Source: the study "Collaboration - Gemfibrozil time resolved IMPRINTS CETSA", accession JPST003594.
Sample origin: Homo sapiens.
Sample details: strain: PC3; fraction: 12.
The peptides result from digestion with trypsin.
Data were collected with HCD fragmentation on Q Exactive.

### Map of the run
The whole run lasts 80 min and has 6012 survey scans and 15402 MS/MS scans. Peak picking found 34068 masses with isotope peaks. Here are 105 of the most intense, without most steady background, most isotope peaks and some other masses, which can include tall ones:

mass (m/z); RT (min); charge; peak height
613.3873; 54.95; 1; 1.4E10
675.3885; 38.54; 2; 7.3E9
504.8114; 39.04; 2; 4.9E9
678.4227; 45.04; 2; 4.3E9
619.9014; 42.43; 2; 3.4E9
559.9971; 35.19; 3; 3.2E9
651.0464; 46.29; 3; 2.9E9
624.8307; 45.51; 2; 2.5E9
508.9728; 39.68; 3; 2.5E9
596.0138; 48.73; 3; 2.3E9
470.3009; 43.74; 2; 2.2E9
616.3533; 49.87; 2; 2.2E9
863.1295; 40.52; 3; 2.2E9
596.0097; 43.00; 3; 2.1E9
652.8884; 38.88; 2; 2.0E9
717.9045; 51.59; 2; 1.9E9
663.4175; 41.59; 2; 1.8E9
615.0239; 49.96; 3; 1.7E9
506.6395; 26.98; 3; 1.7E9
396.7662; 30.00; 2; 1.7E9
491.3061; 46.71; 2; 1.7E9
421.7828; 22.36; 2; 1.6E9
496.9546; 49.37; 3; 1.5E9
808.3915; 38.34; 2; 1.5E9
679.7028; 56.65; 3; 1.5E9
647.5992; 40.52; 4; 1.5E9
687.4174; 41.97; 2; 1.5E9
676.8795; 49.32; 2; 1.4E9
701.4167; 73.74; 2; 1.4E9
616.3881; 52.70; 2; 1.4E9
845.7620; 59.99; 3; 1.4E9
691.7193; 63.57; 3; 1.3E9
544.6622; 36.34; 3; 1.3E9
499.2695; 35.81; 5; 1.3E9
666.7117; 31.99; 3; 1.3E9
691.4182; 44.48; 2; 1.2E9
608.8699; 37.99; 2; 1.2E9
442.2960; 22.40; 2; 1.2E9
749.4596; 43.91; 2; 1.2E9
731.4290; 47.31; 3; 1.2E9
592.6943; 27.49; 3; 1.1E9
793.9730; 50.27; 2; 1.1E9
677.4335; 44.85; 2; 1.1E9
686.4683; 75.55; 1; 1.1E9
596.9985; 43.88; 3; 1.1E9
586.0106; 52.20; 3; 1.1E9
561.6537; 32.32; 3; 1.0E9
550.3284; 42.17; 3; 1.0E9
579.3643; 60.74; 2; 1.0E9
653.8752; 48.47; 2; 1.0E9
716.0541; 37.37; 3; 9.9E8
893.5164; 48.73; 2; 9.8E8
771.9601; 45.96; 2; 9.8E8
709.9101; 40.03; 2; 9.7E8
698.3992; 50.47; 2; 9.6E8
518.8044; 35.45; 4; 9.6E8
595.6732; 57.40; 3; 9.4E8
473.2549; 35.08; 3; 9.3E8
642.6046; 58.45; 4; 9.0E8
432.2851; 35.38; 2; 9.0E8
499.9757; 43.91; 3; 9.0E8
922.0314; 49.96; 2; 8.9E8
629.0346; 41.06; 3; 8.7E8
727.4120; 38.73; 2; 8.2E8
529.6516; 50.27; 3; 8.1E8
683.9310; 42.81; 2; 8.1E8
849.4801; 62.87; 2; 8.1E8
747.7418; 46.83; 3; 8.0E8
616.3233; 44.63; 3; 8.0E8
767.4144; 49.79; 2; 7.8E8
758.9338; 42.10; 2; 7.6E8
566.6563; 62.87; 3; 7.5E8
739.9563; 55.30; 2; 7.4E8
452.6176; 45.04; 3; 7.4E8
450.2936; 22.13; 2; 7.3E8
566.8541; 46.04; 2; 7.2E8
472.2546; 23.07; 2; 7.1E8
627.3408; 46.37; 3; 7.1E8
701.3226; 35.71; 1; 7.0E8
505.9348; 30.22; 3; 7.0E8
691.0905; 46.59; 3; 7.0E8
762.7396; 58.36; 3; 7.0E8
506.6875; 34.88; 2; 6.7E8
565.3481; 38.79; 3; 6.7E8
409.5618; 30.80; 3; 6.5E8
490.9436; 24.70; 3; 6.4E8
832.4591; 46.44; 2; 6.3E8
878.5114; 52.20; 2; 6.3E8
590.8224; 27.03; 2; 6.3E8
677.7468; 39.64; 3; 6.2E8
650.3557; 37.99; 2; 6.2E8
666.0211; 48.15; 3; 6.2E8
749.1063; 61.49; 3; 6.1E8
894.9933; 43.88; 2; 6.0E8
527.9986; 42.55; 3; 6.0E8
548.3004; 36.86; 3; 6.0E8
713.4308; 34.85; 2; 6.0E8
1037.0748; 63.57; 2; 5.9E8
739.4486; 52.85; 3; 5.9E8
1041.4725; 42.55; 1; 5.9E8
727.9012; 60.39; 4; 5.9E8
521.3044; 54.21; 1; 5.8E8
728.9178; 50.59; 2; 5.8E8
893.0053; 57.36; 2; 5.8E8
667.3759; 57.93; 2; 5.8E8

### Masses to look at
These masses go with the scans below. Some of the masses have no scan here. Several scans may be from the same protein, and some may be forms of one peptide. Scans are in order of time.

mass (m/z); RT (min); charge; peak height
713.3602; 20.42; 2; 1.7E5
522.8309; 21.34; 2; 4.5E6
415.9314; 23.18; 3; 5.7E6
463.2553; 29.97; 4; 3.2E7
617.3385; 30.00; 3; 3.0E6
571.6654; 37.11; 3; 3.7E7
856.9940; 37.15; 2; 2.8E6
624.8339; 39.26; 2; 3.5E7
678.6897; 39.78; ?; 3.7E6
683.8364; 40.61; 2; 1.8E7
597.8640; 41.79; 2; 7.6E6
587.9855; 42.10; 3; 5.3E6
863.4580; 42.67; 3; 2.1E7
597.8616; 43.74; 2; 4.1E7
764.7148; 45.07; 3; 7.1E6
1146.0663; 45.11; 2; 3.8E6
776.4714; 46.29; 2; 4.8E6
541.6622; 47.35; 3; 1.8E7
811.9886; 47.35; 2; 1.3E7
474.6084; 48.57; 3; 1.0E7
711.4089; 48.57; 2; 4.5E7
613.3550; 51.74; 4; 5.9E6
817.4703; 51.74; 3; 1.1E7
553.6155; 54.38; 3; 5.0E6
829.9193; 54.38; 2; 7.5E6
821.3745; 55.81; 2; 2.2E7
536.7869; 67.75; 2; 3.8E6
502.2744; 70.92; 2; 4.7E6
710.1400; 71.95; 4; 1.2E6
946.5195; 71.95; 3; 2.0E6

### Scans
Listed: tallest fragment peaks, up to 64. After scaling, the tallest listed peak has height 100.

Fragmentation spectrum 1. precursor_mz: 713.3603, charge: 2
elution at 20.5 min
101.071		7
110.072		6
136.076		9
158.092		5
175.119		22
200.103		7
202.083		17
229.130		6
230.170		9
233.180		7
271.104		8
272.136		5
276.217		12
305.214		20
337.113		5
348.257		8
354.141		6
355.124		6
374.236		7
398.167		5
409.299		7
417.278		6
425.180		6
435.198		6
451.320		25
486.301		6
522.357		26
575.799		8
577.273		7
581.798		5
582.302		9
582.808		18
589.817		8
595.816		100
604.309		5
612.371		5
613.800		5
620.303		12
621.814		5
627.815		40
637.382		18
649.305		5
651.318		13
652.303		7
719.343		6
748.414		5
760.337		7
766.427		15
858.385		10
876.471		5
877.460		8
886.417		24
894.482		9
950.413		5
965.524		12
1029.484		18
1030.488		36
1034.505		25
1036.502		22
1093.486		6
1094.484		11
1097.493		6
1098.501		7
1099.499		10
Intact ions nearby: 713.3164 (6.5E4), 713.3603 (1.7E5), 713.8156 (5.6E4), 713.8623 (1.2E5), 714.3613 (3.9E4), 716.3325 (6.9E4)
Annotated peaks: 451.320 y1 | 522.357 y2 | 637.382 y3 | 766.427 y4 | 894.482 y5 | 965.524 y6 | 202.083 b2 | 748.414 y4-H2O | 876.471 y5-H2O | 877.460 y5-NH3 | 604.309 y9-NH3++ | 271.104 b3-H2O | 101.071 imm(Q) | 305.214 cleaved tag
Top hit: SNSTAAQEDAK[TMTpro] (0.99)

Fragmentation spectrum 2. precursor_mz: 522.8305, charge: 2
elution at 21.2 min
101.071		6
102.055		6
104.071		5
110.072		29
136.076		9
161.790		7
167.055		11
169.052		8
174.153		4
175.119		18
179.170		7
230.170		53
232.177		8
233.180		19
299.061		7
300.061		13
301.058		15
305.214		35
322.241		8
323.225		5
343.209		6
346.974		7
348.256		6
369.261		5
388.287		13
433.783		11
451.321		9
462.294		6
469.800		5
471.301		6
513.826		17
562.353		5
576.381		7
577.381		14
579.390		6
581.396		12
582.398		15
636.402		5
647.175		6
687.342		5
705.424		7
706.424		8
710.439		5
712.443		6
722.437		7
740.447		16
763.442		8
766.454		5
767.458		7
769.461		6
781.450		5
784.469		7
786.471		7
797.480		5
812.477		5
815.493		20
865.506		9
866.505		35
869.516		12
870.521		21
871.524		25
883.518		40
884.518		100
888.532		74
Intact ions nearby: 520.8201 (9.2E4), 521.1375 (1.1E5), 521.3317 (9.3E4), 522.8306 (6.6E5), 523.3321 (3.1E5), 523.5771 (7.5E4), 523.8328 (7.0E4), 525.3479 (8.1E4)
Annotated peaks: no assignments
Top hit: no peptide assigned

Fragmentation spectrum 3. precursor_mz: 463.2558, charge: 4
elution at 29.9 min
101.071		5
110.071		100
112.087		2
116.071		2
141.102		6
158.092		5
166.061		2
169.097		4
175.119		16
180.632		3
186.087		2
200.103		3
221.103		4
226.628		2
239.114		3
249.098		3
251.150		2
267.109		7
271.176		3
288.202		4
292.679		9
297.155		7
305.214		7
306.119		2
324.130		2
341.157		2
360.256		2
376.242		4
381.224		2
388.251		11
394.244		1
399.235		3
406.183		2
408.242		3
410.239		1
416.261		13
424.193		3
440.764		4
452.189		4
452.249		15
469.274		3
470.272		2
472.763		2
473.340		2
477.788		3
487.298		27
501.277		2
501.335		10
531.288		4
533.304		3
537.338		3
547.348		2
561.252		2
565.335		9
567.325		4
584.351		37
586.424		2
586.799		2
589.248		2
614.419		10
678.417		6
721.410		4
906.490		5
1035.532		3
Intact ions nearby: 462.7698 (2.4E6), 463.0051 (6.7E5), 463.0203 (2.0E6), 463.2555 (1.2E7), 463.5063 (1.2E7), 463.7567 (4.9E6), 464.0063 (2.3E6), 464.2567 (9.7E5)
Annotated peaks: 175.119 y1 | 288.202 y2 | 416.261 y3 | 487.298 y4 | 584.351 y5 | 292.679 y5++ | 721.410 y6 | 906.490 y8 | 1035.532 y9 | 586.799 y10++ | 452.249 b1 | 565.335 b2 | 678.417 b3 | 408.242 b4++ | 472.763 b5++ | 501.277 b6++ | 158.092 y1-NH3 | 271.176 y2-NH3 | 399.235 y3-NH3 | 470.272 y4-NH3 | 567.325 y5-NH3 | 501.335 b2-CH4SO | 614.419 b3-CH4SO | 537.338 a2 | 141.102 internal-PA-CO | 169.097 internal-PA | 186.087 internal-GQ | 200.103 internal-AQ | 239.114 internal-HE-CO | 249.098 internal-HE-H2O | 251.150 internal-LH | 267.109 internal-HE | 297.155 internal-PAQ | 306.119 internal-HEG-H2O | 324.130 internal-HEG | 410.239 internal-PAQL | 452.189 internal-HEGQ | 101.071 imm(Q) | 110.071 imm(H) | 112.087 imm(R-NH3) | 305.214 cleaved tag
Top hit: [TMTpro]-M[Oxidation]LLHEGQHPAQLR (0.99)

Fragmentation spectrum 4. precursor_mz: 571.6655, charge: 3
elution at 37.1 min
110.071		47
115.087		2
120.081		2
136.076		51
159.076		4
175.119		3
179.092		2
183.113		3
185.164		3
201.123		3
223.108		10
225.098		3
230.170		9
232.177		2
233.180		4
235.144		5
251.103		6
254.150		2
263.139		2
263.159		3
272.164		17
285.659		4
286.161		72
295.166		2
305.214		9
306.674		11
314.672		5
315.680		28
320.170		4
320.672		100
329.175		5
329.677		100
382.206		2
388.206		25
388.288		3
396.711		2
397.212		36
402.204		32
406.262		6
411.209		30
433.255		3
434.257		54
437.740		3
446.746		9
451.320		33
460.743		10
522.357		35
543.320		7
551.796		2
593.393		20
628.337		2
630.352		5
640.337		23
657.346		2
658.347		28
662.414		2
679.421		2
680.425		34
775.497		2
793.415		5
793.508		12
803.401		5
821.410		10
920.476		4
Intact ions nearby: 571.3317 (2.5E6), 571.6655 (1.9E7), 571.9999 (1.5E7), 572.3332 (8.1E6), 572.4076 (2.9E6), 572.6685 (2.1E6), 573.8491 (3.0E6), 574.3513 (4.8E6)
Annotated peaks: 451.320 y1 | 522.357 y2 | 593.393 y3 | 680.425 y4 | 793.508 y5 | 434.257 b1 | 286.161 b2++ | 658.347 b3 | 329.677 b3++ | 821.410 b4 | 411.209 b4++ | 920.476 b5 | 460.743 b5++ | 662.414 y4-H2O | 775.497 y5-H2O | 640.337 b3-H2O | 320.672 b3-H2O++ | 803.401 b4-H2O | 402.204 b4-H2O++ | 551.796 b7-H2O++ | 406.262 a1 | 543.320 a2 | 630.352 a3 | 793.415 a4 | 159.076 internal-SA | 183.113 internal-LS-H2O | 201.123 internal-LS | 223.108 internal-SY-CO | 225.098 internal-HS | 235.144 internal-YV-CO | 251.103 internal-SY | 263.139 internal-YV | 110.071 imm(H) | 136.076 imm(Y) | 305.214 cleaved tag
Top hit: [TMTpro]-EHSYVLSAAK[TMTpro] (0.99)

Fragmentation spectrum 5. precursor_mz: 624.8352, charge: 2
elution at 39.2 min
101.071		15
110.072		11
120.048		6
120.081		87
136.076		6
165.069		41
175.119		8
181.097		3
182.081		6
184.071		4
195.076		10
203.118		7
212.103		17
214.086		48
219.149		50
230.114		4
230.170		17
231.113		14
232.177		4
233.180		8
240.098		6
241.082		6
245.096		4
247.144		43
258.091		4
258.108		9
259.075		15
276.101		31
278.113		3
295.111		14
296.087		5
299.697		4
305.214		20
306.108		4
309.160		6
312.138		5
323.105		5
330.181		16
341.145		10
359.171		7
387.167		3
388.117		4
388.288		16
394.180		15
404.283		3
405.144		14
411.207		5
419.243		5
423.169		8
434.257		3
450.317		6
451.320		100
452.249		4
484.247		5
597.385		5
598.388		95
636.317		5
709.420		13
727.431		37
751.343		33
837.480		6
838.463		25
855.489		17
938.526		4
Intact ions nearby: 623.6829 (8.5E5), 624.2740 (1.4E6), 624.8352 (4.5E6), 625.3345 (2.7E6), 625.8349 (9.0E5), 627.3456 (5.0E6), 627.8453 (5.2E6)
Annotated peaks: 451.320 y1 | 598.388 y2 | 727.431 y3 | 855.489 y4 | 247.144 b2 | 394.180 b3 | 709.420 y3-H2O | 837.480 y4-H2O | 838.463 y4-NH3 | 419.243 y4-H2O++ | 938.526 y5-CH4SO | 330.181 b3-CH4SO | 219.149 a2 | 230.114 internal-QE-CO | 240.098 internal-QE-H2O | 258.108 internal-QE | 276.101 internal-M[Oxidation]Q | 295.111 internal-FM[Oxidation] | 405.144 internal-M[Oxidation]QE | 423.169 internal-FM[Oxidation]Q | 101.071 imm(Q) | 120.081 imm(F) | 305.214 cleaved tag
Top hit: VFM[Oxidation]QEFK[TMTpro] (0.99)

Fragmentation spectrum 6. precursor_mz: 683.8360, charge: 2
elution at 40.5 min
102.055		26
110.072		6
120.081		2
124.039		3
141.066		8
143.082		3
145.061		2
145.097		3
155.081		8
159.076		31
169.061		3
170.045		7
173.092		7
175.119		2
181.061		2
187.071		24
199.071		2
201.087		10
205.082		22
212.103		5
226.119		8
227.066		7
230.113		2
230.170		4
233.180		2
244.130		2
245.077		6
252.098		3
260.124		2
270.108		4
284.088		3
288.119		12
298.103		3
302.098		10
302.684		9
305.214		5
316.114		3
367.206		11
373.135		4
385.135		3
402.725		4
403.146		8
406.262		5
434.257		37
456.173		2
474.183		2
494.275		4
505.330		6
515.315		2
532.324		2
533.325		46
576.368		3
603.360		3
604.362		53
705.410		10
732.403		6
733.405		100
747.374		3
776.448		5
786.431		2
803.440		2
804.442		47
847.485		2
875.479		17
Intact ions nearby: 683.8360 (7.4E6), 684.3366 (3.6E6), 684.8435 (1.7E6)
Annotated peaks: 205.082 y2 | 434.257 b1 | 533.325 b2 | 604.362 b3 | 733.405 b4 | 804.442 b5 | 875.479 b6 | 187.071 y2-H2O | 316.114 y3-H2O | 373.135 y4-H2O | 474.183 y5-H2O | 515.315 b2-H2O | 786.431 b5-H2O | 406.262 a1 | 505.330 a2 | 576.368 a3 | 705.410 a4 | 776.448 a5 | 847.485 a6 | 141.066 internal-TG-H2O | 143.082 internal-AA | 145.097 internal-AT-CO | 155.081 internal-AT-H2O | 159.076 internal-TG | 173.092 internal-AT | 201.087 internal-AE | 212.103 internal-ATG-H2O | 226.119 internal-AAT-H2O | 227.066 internal-ED-H2O | 230.113 internal-ATG | 244.130 internal-AAT | 245.077 internal-ED | 270.108 internal-TGE-H2O | 284.088 internal-GED-H2O | 288.119 internal-TGE | 302.098 internal-GED | 403.146 internal-TGED | 102.055 imm(E) | 305.214 cleaved tag
Top hit: [TMTpro]-EVAEAATGEDA (0.99)

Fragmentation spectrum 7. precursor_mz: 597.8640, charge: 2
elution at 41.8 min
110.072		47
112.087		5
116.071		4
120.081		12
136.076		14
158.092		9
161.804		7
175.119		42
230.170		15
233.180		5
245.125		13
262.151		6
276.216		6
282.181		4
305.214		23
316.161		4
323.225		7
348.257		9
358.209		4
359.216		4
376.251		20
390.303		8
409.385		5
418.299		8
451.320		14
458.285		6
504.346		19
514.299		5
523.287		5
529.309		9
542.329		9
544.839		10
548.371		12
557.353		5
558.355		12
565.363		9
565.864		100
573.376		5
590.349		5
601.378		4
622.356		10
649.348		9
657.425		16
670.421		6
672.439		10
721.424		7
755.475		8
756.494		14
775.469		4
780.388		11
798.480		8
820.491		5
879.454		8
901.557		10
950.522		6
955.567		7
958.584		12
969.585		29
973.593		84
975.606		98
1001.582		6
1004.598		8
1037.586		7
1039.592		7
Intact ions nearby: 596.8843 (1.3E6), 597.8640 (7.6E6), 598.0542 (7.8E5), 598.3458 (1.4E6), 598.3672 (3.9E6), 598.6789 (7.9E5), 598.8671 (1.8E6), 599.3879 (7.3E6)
Annotated peaks: 175.119 y1 | 262.151 y2 | 573.376 y5 | 672.439 y6 | 376.251 b1 | 523.287 b2 | 622.356 b3 | 721.424 b4 | 820.491 b5 | 158.092 y1-NH3 | 245.125 y2-NH3 | 358.209 y3-NH3 | 755.475 y7-CH4SO | 558.355 b3-CH4SO | 657.425 b4-CH4SO | 756.494 b5-CH4SO | 348.257 a1 | 565.864 prec-CH4SO++ | 112.087 imm(R-NH3) | 305.214 cleaved tag
Top hit: [TMTpro]-AM[Oxidation]VVVLSR (0.99)

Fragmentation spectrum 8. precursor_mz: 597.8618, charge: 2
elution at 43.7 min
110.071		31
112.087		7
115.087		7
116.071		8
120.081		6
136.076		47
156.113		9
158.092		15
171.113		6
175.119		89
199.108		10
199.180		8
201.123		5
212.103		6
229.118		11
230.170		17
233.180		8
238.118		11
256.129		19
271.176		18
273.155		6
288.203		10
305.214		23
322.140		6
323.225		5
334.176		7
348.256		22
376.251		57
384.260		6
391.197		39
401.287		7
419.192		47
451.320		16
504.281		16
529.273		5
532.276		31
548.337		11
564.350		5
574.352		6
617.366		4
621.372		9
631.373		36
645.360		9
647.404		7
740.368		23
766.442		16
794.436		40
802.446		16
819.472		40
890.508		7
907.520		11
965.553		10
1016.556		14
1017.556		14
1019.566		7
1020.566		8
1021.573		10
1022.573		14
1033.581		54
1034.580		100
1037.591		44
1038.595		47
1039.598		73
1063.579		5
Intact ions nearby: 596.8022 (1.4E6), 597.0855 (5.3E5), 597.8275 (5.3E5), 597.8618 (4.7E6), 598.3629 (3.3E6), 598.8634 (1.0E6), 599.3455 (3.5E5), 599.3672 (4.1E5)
Annotated peaks: 175.119 y1 | 288.203 y2 | 401.287 y3 | 564.350 y4 | 621.372 y5 | 819.472 y7 | 376.251 b1 | 574.352 b3 | 631.373 b4 | 794.436 b5 | 907.520 b6 | 158.092 y1-NH3 | 271.176 y2-NH3 | 384.260 y3-NH3 | 802.446 y7-NH3 | 348.256 a1 | 766.442 a5 | 238.118 internal-PTG-H2O | 256.129 internal-PTG | 322.140 internal-TGY | 334.176 internal-GYI | 419.192 internal-PTGY | 532.276 internal-PTGYI | 645.360 internal-PTGYII | 112.087 imm(R-NH3) | 136.076 imm(Y) | 305.214 cleaved tag
Top hit: [TMTpro]-APTGYIIR (0.99)

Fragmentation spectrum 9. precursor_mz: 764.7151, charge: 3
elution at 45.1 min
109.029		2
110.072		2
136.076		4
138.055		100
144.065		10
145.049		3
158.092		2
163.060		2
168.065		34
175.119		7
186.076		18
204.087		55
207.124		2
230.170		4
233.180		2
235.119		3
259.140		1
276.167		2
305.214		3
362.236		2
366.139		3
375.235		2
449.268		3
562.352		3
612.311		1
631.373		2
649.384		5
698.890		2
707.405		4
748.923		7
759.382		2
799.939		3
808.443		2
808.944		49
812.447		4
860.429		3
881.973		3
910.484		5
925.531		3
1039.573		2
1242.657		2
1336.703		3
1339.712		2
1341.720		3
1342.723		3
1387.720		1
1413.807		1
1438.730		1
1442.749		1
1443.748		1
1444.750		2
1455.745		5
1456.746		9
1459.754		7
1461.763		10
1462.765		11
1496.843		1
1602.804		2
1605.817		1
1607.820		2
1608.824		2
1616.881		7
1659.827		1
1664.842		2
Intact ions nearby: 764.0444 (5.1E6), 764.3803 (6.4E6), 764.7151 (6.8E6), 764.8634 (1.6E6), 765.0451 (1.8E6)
Annotated peaks: 175.119 y1 | 276.167 y2 | 375.235 y3 | 362.236 b1 | 449.268 b2 | 562.352 b3 | 649.384 b4 | 812.447 b5 | 925.531 b6 | 1039.573 b7 | 158.092 y1-NH3 | 259.140 y2-NH3 | 631.373 b4-H2O | 138.055 ox HexNAc fragment | 144.065 ox HexNAc fragment | 168.065 ox HexNAc-2H2O | 186.076 ox HexNAc-H2O | 204.087 ox HexNAc | 366.139 ox HexHexNAc | 707.405 Y0++ | 808.944 Y1++ | 881.973 Y1+Fuc++ | 910.484 Y2++ | 1413.807 Y0 | 1616.881 Y1 | 136.076 imm(Y) | 305.214 cleaved tag
Top hit: [TMTpro]-GSLSYLN[Glycan:HexNAc2Hex2Fuc1]VTR via the M+2 peak (0.90)

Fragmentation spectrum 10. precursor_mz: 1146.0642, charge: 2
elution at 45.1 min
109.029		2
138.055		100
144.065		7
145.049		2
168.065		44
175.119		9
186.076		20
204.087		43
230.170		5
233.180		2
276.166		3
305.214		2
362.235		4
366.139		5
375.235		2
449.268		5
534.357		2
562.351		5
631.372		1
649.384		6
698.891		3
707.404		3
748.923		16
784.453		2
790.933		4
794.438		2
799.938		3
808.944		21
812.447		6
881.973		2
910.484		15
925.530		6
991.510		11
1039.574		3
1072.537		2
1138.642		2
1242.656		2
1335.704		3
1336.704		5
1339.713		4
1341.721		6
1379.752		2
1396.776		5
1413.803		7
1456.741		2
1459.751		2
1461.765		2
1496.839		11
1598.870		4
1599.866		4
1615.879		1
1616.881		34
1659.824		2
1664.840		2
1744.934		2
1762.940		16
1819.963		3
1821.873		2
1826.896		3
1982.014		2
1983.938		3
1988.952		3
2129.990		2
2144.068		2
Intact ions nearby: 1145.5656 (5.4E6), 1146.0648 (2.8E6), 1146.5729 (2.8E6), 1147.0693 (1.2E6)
Annotated peaks: 175.119 y1 | 276.166 y2 | 375.235 y3 | 362.235 b1 | 449.268 b2 | 562.351 b3 | 649.384 b4 | 812.447 b5 | 925.530 b6 | 1039.574 b7 | 1138.642 b8 | 631.372 b4-H2O | 794.438 b5-H2O | 534.357 a3 | 784.453 a5 | 138.055 ox HexNAc fragment | 144.065 ox HexNAc fragment | 168.065 ox HexNAc-2H2O | 186.076 ox HexNAc-H2O | 204.087 ox HexNAc | 366.139 ox HexHexNAc | 707.404 Y0++ | 808.944 Y1++ | 881.973 Y1+Fuc++ | 910.484 Y2++ | 991.510 Y3++ | 1072.537 Y4++ | 1413.803 Y0 | 1616.881 Y1 | 1762.940 Y1+Fuc | 1819.963 Y2 | 1982.014 Y3 | 2144.068 Y4 | 305.214 cleaved tag
Top hit: [TMTpro]-GSLSYLN[Glycan:HexNAc2Hex2Fuc1]VTR via the M+1 peak (0.90)

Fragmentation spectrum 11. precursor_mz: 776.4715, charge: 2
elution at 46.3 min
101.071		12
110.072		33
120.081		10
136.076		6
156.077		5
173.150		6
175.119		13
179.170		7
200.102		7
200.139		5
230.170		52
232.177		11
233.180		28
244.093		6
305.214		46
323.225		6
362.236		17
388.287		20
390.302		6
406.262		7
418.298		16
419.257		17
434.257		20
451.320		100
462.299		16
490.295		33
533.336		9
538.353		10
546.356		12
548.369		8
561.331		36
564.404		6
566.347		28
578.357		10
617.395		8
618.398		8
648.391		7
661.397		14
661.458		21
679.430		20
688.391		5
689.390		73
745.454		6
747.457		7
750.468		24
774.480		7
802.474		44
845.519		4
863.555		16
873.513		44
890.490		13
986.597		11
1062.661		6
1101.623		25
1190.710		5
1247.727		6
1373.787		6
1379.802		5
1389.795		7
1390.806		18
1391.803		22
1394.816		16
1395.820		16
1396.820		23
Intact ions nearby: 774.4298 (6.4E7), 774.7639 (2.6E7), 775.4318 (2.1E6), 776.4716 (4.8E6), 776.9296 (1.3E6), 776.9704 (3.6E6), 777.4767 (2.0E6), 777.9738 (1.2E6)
Annotated peaks: 451.320 y1 | 566.347 y2 | 679.430 y3 | 750.468 y4 | 863.555 y5 | 1190.710 y9 | 362.236 b1 | 419.257 b2 | 490.295 b3 | 561.331 b4 | 689.390 b5 | 802.474 b6 | 873.513 b7 | 986.597 b8 | 1101.623 b9 | 462.299 a3 | 533.336 a4 | 661.397 a5 | 774.480 a6 | 845.519 a7 | 200.102 internal-AQ | 101.071 imm(Q) | 305.214 cleaved tag
Top hit: [TMTpro]-GGAAQLALDK[TMTpro] (0.99)

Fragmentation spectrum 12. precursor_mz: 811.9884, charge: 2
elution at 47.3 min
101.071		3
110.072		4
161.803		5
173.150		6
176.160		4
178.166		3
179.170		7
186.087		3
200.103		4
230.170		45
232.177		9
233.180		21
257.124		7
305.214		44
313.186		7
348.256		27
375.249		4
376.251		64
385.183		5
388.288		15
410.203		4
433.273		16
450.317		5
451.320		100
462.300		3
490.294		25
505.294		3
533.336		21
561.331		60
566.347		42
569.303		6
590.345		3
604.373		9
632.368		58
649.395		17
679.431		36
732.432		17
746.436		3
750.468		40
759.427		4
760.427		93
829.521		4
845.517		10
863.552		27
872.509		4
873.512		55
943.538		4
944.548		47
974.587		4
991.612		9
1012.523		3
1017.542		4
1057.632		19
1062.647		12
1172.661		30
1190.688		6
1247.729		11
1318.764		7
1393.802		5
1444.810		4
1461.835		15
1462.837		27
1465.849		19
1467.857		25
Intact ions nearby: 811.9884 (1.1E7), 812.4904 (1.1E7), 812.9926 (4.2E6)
Against scan 11, the neutral mass is about 71.03 Da heavier. Recurring here: scan 11's y1, y2, y3, y4 and y5. Moved by the same mass: scan 11's b1 to 433.273 (b2 here), b2 to 490.294 (b3 here), b3 to 561.331 (b4 here), b4 to 632.368 (b5 here), b5 to 760.427 (b6 here).
Annotated peaks: 451.320 y1 | 566.347 y2 | 679.431 y3 | 750.468 y4 | 863.552 y5 | 991.612 y6 | 1062.647 y7 | 1247.729 y10 | 376.251 b1 | 433.273 b2 | 490.294 b3 | 561.331 b4 | 632.368 b5 | 760.427 b6 | 873.512 b7 | 944.548 b8 | 1057.632 b9 | 1172.661 b10 | 974.587 y6-NH3 | 348.256 a1 | 462.300 a3 | 533.336 a4 | 604.373 a5 | 732.432 a6 | 845.517 a7 | 186.087 internal-GGA | 200.103 internal-AQ | 257.124 internal-GGAA | 313.186 internal-AQL | 101.071 imm(Q) | 305.214 cleaved tag
Top hit: [TMTpro]-AGGAAQLALDK[TMTpro] (0.99)

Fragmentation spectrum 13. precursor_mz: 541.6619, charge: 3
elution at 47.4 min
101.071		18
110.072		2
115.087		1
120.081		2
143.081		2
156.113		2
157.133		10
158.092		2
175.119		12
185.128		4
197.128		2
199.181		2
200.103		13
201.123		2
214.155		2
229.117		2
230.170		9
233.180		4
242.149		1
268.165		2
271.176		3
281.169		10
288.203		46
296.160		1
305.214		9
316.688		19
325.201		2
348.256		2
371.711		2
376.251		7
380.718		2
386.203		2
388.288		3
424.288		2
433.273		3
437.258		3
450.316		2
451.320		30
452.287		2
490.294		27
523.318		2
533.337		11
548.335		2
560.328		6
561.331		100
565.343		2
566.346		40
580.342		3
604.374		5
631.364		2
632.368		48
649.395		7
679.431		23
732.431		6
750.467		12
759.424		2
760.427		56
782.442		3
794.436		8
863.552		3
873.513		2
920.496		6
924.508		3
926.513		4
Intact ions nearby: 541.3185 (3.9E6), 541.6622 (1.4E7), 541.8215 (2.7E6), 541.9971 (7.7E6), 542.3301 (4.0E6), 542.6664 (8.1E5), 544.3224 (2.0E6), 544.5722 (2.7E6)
The same neutral mass as scan 12, in a different charge state and at about the same time. Recurring here: that scan's b5, b6, b7, y1, y2, y3, y4 and y5.
Annotated peaks: 451.320 y1 | 566.346 y2 | 679.431 y3 | 750.467 y4 | 863.552 y5 | 376.251 b1 | 433.273 b2 | 490.294 b3 | 561.331 b4 | 632.368 b5 | 760.427 b6 | 873.513 b7 | 548.335 y2-H2O | 523.318 y7-NH3++ | 348.256 a1 | 533.337 a4 | 604.374 a5 | 732.431 a6 | 115.087 internal-AA-CO | 143.081 internal-AA | 157.133 internal-LA-CO | 185.128 internal-LA | 200.103 internal-AQ | 201.123 internal-LD-CO | 214.155 internal-QL-CO | 229.117 internal-LD | 242.149 internal-QL | 101.071 imm(Q) | 305.214 cleaved tag
Top hit: [TMTpro]-AGGAAQLALDK[TMTpro] (0.99)

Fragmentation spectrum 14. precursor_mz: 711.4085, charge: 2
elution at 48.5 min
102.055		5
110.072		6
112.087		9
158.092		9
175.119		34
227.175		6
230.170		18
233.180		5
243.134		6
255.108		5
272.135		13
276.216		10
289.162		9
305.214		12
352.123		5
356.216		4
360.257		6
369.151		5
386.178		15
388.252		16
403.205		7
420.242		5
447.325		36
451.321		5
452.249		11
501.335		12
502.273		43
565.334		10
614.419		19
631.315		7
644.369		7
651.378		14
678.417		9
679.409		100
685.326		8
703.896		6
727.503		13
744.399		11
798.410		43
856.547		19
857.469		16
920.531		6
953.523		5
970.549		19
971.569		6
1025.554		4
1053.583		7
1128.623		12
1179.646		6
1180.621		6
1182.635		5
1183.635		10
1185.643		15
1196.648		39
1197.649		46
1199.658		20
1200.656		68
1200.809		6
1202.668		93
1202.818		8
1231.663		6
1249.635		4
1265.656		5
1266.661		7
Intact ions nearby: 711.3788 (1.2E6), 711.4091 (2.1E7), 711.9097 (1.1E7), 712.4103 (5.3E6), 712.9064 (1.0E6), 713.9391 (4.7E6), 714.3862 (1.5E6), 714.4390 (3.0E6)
Annotated peaks: 175.119 y1 | 289.162 y2 | 403.205 y3 | 502.273 y4 | 631.315 y5 | 744.399 y6 | 452.249 b1 | 565.334 b2 | 678.417 b3 | 158.092 y1-NH3 | 272.135 y2-NH3 | 386.178 y3-NH3 | 420.242 y7-H2O++ | 501.335 b2-CH4SO | 614.419 b3-CH4SO | 727.503 b4-CH4SO | 856.547 b5-CH4SO | 679.409 prec-CH4SO++ | 356.216 internal-LLE | 102.055 imm(E) | 112.087 imm(R-NH3) | 305.214 cleaved tag
Top hit: [TMTpro]-M[Oxidation]ILLEVNNR (0.99)

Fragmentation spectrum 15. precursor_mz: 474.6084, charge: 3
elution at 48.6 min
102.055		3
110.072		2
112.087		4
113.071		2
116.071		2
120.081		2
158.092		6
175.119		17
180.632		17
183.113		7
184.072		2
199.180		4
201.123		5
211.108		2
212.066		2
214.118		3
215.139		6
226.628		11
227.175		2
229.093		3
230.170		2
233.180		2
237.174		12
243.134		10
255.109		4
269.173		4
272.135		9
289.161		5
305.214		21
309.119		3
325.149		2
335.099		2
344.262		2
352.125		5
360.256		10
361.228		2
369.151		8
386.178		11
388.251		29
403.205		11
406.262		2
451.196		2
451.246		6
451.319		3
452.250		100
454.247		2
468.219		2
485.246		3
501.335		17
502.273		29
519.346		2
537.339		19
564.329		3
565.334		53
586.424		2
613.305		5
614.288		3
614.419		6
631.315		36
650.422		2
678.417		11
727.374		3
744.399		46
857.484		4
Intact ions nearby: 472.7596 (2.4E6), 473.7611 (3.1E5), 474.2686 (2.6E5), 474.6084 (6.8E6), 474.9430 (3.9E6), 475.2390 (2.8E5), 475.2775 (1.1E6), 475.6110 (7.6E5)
The same neutral mass as scan 14, in a different charge state and at about the same time. Shared peaks include scan 14's b2, b3, y1, y2, y3, y4, y5 and y6.
Annotated peaks: 175.119 y1 | 289.161 y2 | 403.205 y3 | 502.273 y4 | 631.315 y5 | 744.399 y6 | 857.484 y7 | 452.250 b1 | 565.334 b2 | 678.417 b3 | 158.092 y1-NH3 | 272.135 y2-NH3 | 386.178 y3-NH3 | 485.246 y4-NH3 | 613.305 y5-H2O | 614.288 y5-NH3 | 727.374 y6-NH3 | 501.335 b2-CH4SO | 614.419 b3-CH4SO | 537.339 a2 | 650.422 a3 | 199.180 internal-IL-CO | 214.118 internal-VN | 215.139 internal-LE-CO | 227.175 internal-IL | 229.093 internal-NN | 243.134 internal-LE | 102.055 imm(E) | 112.087 imm(R-NH3) | 305.214 cleaved tag
Top hit: [TMTpro]-M[Oxidation]ILLEVNNR (0.99)

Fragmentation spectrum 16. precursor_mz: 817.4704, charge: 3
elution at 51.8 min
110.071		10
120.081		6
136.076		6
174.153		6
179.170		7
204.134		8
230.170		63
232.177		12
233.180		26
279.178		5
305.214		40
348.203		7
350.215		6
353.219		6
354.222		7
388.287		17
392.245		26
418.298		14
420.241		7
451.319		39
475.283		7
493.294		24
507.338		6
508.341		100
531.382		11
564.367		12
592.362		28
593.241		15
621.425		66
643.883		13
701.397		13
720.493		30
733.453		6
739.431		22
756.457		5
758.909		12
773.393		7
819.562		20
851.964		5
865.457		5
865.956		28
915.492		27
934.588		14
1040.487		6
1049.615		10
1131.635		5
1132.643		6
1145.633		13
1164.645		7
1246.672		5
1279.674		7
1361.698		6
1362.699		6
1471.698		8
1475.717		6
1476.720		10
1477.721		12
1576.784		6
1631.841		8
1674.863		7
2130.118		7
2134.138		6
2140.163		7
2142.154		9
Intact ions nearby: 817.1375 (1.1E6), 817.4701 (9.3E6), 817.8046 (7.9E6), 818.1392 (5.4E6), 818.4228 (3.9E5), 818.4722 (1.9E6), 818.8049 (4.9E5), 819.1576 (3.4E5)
Annotated peaks: 451.319 y1 | 508.341 y2 | 621.425 y3 | 720.493 y4 | 819.562 y5 | 934.588 y6 | 1049.615 y7 | 1164.645 y8 | 1279.674 y9 | 392.245 b1 | 493.294 b2 | 592.362 b3 | 739.431 b4 | 643.883 b6++ | 701.397 b7++ | 758.909 b8++ | 1631.841 b9 | 865.956 b10++ | 915.492 b11++ | 475.283 b2-H2O | 564.367 a3 | 120.081 imm(F) | 305.214 cleaved tag
Top hit: [TMTpro]-STVFK[TMTpro]DDDDVVIGK[TMTpro] (0.99)

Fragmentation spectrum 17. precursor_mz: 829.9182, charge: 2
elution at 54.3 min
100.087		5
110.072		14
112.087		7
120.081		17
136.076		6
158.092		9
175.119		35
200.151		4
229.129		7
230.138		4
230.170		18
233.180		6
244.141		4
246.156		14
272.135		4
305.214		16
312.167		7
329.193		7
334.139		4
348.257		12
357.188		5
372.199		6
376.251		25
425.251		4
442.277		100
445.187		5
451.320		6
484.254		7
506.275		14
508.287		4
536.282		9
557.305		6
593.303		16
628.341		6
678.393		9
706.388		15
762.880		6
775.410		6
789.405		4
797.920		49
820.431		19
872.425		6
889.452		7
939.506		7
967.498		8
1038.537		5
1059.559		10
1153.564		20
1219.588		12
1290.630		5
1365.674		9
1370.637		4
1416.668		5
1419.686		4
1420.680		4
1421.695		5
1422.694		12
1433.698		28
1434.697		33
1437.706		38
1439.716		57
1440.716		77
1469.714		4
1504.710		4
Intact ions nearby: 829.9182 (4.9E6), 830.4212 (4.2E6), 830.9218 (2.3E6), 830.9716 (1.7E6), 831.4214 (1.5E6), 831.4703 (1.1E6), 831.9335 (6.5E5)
Annotated peaks: 175.119 y1 | 246.156 y2 | 506.275 y4 | 376.251 b1 | 536.282 b2 | 593.303 b3 | 706.388 b4 | 820.431 b5 | 967.498 b6 | 1038.537 b7 | 1153.564 b8 | 158.092 y1-NH3 | 229.129 y2-NH3 | 329.193 y3-CH4SO | 442.277 y4-CH4SO | 557.305 y5-CH4SO | 628.341 y6-CH4SO | 775.410 y7-CH4SO | 889.452 y8-CH4SO | 1059.559 y10-CH4SO | 1219.588 y11-CH4SO | 348.257 a1 | 508.287 a2 | 678.393 a4 | 939.506 a6 | 797.920 prec-CH4SO++ | 334.139 internal-FAD | 445.187 internal-C[Carbamidomethyl]GLN | 112.087 imm(R-NH3) | 120.081 imm(F) | 305.214 cleaved tag
Top hit: [TMTpro]-AC[Carbamidomethyl]GLNFADLM[Oxidation]AR (0.99)

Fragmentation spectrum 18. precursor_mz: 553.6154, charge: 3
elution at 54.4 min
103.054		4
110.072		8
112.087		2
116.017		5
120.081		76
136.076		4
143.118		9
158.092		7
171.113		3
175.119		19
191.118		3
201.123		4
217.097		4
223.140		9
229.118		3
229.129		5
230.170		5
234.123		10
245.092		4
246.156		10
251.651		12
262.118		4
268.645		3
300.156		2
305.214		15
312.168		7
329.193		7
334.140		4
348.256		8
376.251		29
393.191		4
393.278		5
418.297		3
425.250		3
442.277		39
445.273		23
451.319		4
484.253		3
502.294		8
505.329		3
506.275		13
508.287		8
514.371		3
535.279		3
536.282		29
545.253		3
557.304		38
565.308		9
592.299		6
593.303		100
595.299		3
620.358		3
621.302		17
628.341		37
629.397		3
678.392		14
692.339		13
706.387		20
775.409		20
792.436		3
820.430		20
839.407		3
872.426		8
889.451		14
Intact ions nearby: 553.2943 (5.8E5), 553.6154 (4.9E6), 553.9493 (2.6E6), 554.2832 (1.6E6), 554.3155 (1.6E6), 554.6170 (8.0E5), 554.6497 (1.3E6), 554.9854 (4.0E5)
The same neutral mass as scan 17, in a different charge state and at about the same time. Recurring here: that scan's b1, b2, b3, b4, b5, y1, y2 and y4.
Annotated peaks: 175.119 y1 | 246.156 y2 | 393.191 y3 | 506.275 y4 | 621.302 y5 | 692.339 y6 | 839.407 y7 | 376.251 b1 | 536.282 b2 | 593.303 b3 | 706.387 b4 | 820.430 b5 | 158.092 y1-NH3 | 229.129 y2-NH3 | 329.193 y3-CH4SO | 442.277 y4-CH4SO | 557.304 y5-CH4SO | 628.341 y6-CH4SO | 775.409 y7-CH4SO | 889.451 y8-CH4SO | 348.256 a1 | 508.287 a2 | 565.308 a3 | 678.392 a4 | 792.436 a5 | 143.118 internal-GL-CO | 171.113 internal-GL | 201.123 internal-DL-CO | 229.118 internal-DL | 234.123 internal-NF-CO | 262.118 internal-NF | 300.156 internal-ADL | 334.140 internal-FAD | 112.087 imm(R-NH3) | 120.081 imm(F) | 305.214 cleaved tag
Top hit: [TMTpro]-AC[Carbamidomethyl]GLNFADLM[Oxidation]AR (0.99)

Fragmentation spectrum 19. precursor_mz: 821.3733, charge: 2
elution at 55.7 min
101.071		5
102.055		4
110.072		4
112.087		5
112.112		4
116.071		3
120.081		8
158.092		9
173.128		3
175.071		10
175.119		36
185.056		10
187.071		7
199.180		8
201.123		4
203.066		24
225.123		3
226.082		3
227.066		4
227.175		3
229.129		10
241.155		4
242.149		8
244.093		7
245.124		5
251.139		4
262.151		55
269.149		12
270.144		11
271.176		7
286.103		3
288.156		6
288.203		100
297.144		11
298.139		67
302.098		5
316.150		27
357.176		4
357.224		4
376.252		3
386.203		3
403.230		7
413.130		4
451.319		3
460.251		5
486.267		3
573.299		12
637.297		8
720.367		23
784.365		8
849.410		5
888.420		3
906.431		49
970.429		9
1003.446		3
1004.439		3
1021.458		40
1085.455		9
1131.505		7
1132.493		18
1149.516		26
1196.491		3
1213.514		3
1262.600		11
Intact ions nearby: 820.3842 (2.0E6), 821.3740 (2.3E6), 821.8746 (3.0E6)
Annotated peaks: no assignments
Top hit: none found

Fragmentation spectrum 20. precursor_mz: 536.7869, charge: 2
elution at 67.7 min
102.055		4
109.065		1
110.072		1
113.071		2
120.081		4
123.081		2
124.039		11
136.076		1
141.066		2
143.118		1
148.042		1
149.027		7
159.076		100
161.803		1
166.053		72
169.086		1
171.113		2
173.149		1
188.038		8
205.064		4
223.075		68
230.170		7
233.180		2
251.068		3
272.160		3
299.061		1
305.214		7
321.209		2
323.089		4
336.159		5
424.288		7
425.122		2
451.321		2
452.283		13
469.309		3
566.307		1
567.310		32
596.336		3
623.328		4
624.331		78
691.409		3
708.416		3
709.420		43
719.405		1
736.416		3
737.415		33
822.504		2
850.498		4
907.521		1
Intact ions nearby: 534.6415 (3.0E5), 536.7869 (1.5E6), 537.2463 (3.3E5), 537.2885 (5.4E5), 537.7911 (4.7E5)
Annotated peaks: 166.053 y1 | 223.075 y2 | 336.159 y3 | 452.283 b1 | 567.310 b2 | 624.331 b3 | 737.415 b4 | 850.498 b5 | 907.521 b6 | 102.055 y1-CH4SO | 148.042 y1-H2O | 159.076 y2-CH4SO | 205.064 y2-H2O | 272.160 y3-CH4SO | 719.405 b4-H2O | 424.288 a1 | 596.336 a3 | 709.420 a4 | 822.504 a5 | 143.118 internal-GI-CO | 171.113 internal-GI | 120.081 imm(F) | 305.214 cleaved tag
Top hit: [TMTpro]-FDGILGM[Oxidation] (0.99)

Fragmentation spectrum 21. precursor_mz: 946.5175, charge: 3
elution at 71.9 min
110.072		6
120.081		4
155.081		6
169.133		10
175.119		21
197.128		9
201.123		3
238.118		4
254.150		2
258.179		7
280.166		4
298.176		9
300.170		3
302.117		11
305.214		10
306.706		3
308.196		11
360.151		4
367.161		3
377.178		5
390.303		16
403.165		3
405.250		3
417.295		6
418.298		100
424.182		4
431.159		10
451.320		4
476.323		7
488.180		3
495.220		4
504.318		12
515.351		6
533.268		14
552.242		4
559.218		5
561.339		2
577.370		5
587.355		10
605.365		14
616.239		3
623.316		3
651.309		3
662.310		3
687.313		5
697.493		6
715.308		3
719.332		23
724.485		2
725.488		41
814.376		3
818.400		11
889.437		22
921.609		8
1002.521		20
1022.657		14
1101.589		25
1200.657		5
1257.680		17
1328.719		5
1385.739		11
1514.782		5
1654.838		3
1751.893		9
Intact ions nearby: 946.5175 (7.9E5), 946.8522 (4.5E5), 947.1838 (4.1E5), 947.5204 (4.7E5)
Annotated peaks: 175.119 y1 | 377.178 y3 | 533.268 y5 | 662.310 y6 | 719.332 y7 | 818.400 y8 | 889.437 y9 | 1002.521 y10 | 1101.589 y11 | 1200.657 y12 | 1257.680 y13 | 1328.719 y14 | 1385.739 y15 | 1514.782 y16 | 418.298 b1 | 515.351 b2 | 725.488 b4 | 921.609 b6 | 1022.657 b7 | 360.151 y3-NH3 | 1654.838 y18-CH4SO | 1751.893 y19-CH4SO | 390.303 a1 | 697.493 a4 | 155.081 internal-PG | 169.133 internal-PV-CO | 197.128 internal-PV | 201.123 internal-VT | 280.166 internal-PVT-H2O | 298.176 internal-PVT | 302.117 internal-PGM[Oxidation] | 308.196 internal-PPL | 403.165 internal-TPGM[Oxidation] | 405.250 internal-PPLP | 431.159 internal-PGM[Oxidation]E | 488.180 internal-PGM[Oxidation]EG | 504.318 internal-PPLPV | 559.218 internal-PGM[Oxidation]EGA | 605.365 internal-PPLPVT | 305.214 cleaved tag
Top hit: [TMTpro]-LPPLPVTPGM[Oxidation]EGAGVVIAVGEGVSDR (0.98)

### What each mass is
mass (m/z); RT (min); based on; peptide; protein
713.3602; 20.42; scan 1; SNSTAAQEDAK[TMTpro]; ZNF185
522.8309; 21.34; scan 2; unassigned; -
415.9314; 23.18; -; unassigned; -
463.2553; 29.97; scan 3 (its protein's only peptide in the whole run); [TMTpro]-M[Oxidation]LLHEGQHPAQLR; PYCR3 (rests on one peptide)
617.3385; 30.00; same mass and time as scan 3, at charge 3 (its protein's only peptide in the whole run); [TMTpro]-M[Oxidation]LLHEGQHPAQLR; PYCR3 (rests on one peptide)
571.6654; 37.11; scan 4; [TMTpro]-EHSYVLSAAK[TMTpro]; ZNF185
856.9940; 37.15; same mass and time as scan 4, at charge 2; [TMTpro]-EHSYVLSAAK[TMTpro]; ZNF185
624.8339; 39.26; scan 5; VFM[Oxidation]QEFK[TMTpro]; ARPC2
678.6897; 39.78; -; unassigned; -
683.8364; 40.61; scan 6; [TMTpro]-EVAEAATGEDA; VAT1
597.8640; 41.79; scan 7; [TMTpro]-AM[Oxidation]VVVLSR; ACADVL
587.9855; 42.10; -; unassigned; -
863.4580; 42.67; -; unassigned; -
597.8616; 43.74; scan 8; [TMTpro]-APTGYIIR; ZNF185
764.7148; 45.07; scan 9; [TMTpro]-GSLSYLN[Glycan:HexNAc2Hex2Fuc1]VTR via the M+2 peak; CTSD
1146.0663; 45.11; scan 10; [TMTpro]-GSLSYLN[Glycan:HexNAc2Hex2Fuc1]VTR via the M+1 peak; CTSD
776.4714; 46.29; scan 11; [TMTpro]-GGAAQLALDK[TMTpro]; ACADVL
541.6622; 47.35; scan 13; [TMTpro]-AGGAAQLALDK[TMTpro]; ACADVL
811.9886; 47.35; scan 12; [TMTpro]-AGGAAQLALDK[TMTpro]; ACADVL
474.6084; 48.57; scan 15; [TMTpro]-M[Oxidation]ILLEVNNR; ARPC2
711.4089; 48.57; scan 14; [TMTpro]-M[Oxidation]ILLEVNNR; ARPC2
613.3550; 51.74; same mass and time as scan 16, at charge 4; [TMTpro]-STVFK[TMTpro]DDDDVVIGK[TMTpro]; ARPC2
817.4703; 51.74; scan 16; [TMTpro]-STVFK[TMTpro]DDDDVVIGK[TMTpro]; ARPC2
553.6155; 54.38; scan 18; [TMTpro]-AC[Carbamidomethyl]GLNFADLM[Oxidation]AR; VAT1
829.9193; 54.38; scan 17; [TMTpro]-AC[Carbamidomethyl]GLNFADLM[Oxidation]AR; VAT1
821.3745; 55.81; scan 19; unassigned; -
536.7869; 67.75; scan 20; [TMTpro]-FDGILGM[Oxidation]; CTSD
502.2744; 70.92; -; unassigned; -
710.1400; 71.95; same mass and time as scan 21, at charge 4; [TMTpro]-LPPLPVTPGM[Oxidation]EGAGVVIAVGEGVSDR; VAT1
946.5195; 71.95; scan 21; [TMTpro]-LPPLPVTPGM[Oxidation]EGAGVVIAVGEGVSDR; VAT1

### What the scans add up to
- Scans 1, 4 and 8: 3 peptides of Zinc finger protein 185 (ZNF185, O15231). These scans cover residues 81-88, 192-201 and 388-398 of its 689 residues.
- Scans 5, 14, 15 and 16: 3 peptides of Actin-related protein 2/3 complex subunit 2 (ARPC2, O15144). These scans cover residues 1-9 and 166-186 of its 300 residues.
- Scans 6, 17, 18 and 21: 3 peptides of Synaptic vesicle membrane protein VAT-1 homolog (VAT1, Q99536). These scans cover residues 6-16, 85-96 and 103-128 of its 393 residues.
- Scans 7, 11, 12 and 13: 3 peptides of Very long-chain specific acyl-CoA dehydrogenase, mitochondrial (ACADVL, P49748). These scans cover residues 41-51 and 577-584 of its 655 residues.
- Scans 9, 10 and 20: 2 peptides of Cathepsin D (CTSD, P07339). These scans cover residues 195-201 and 257-266 of its 412 residues.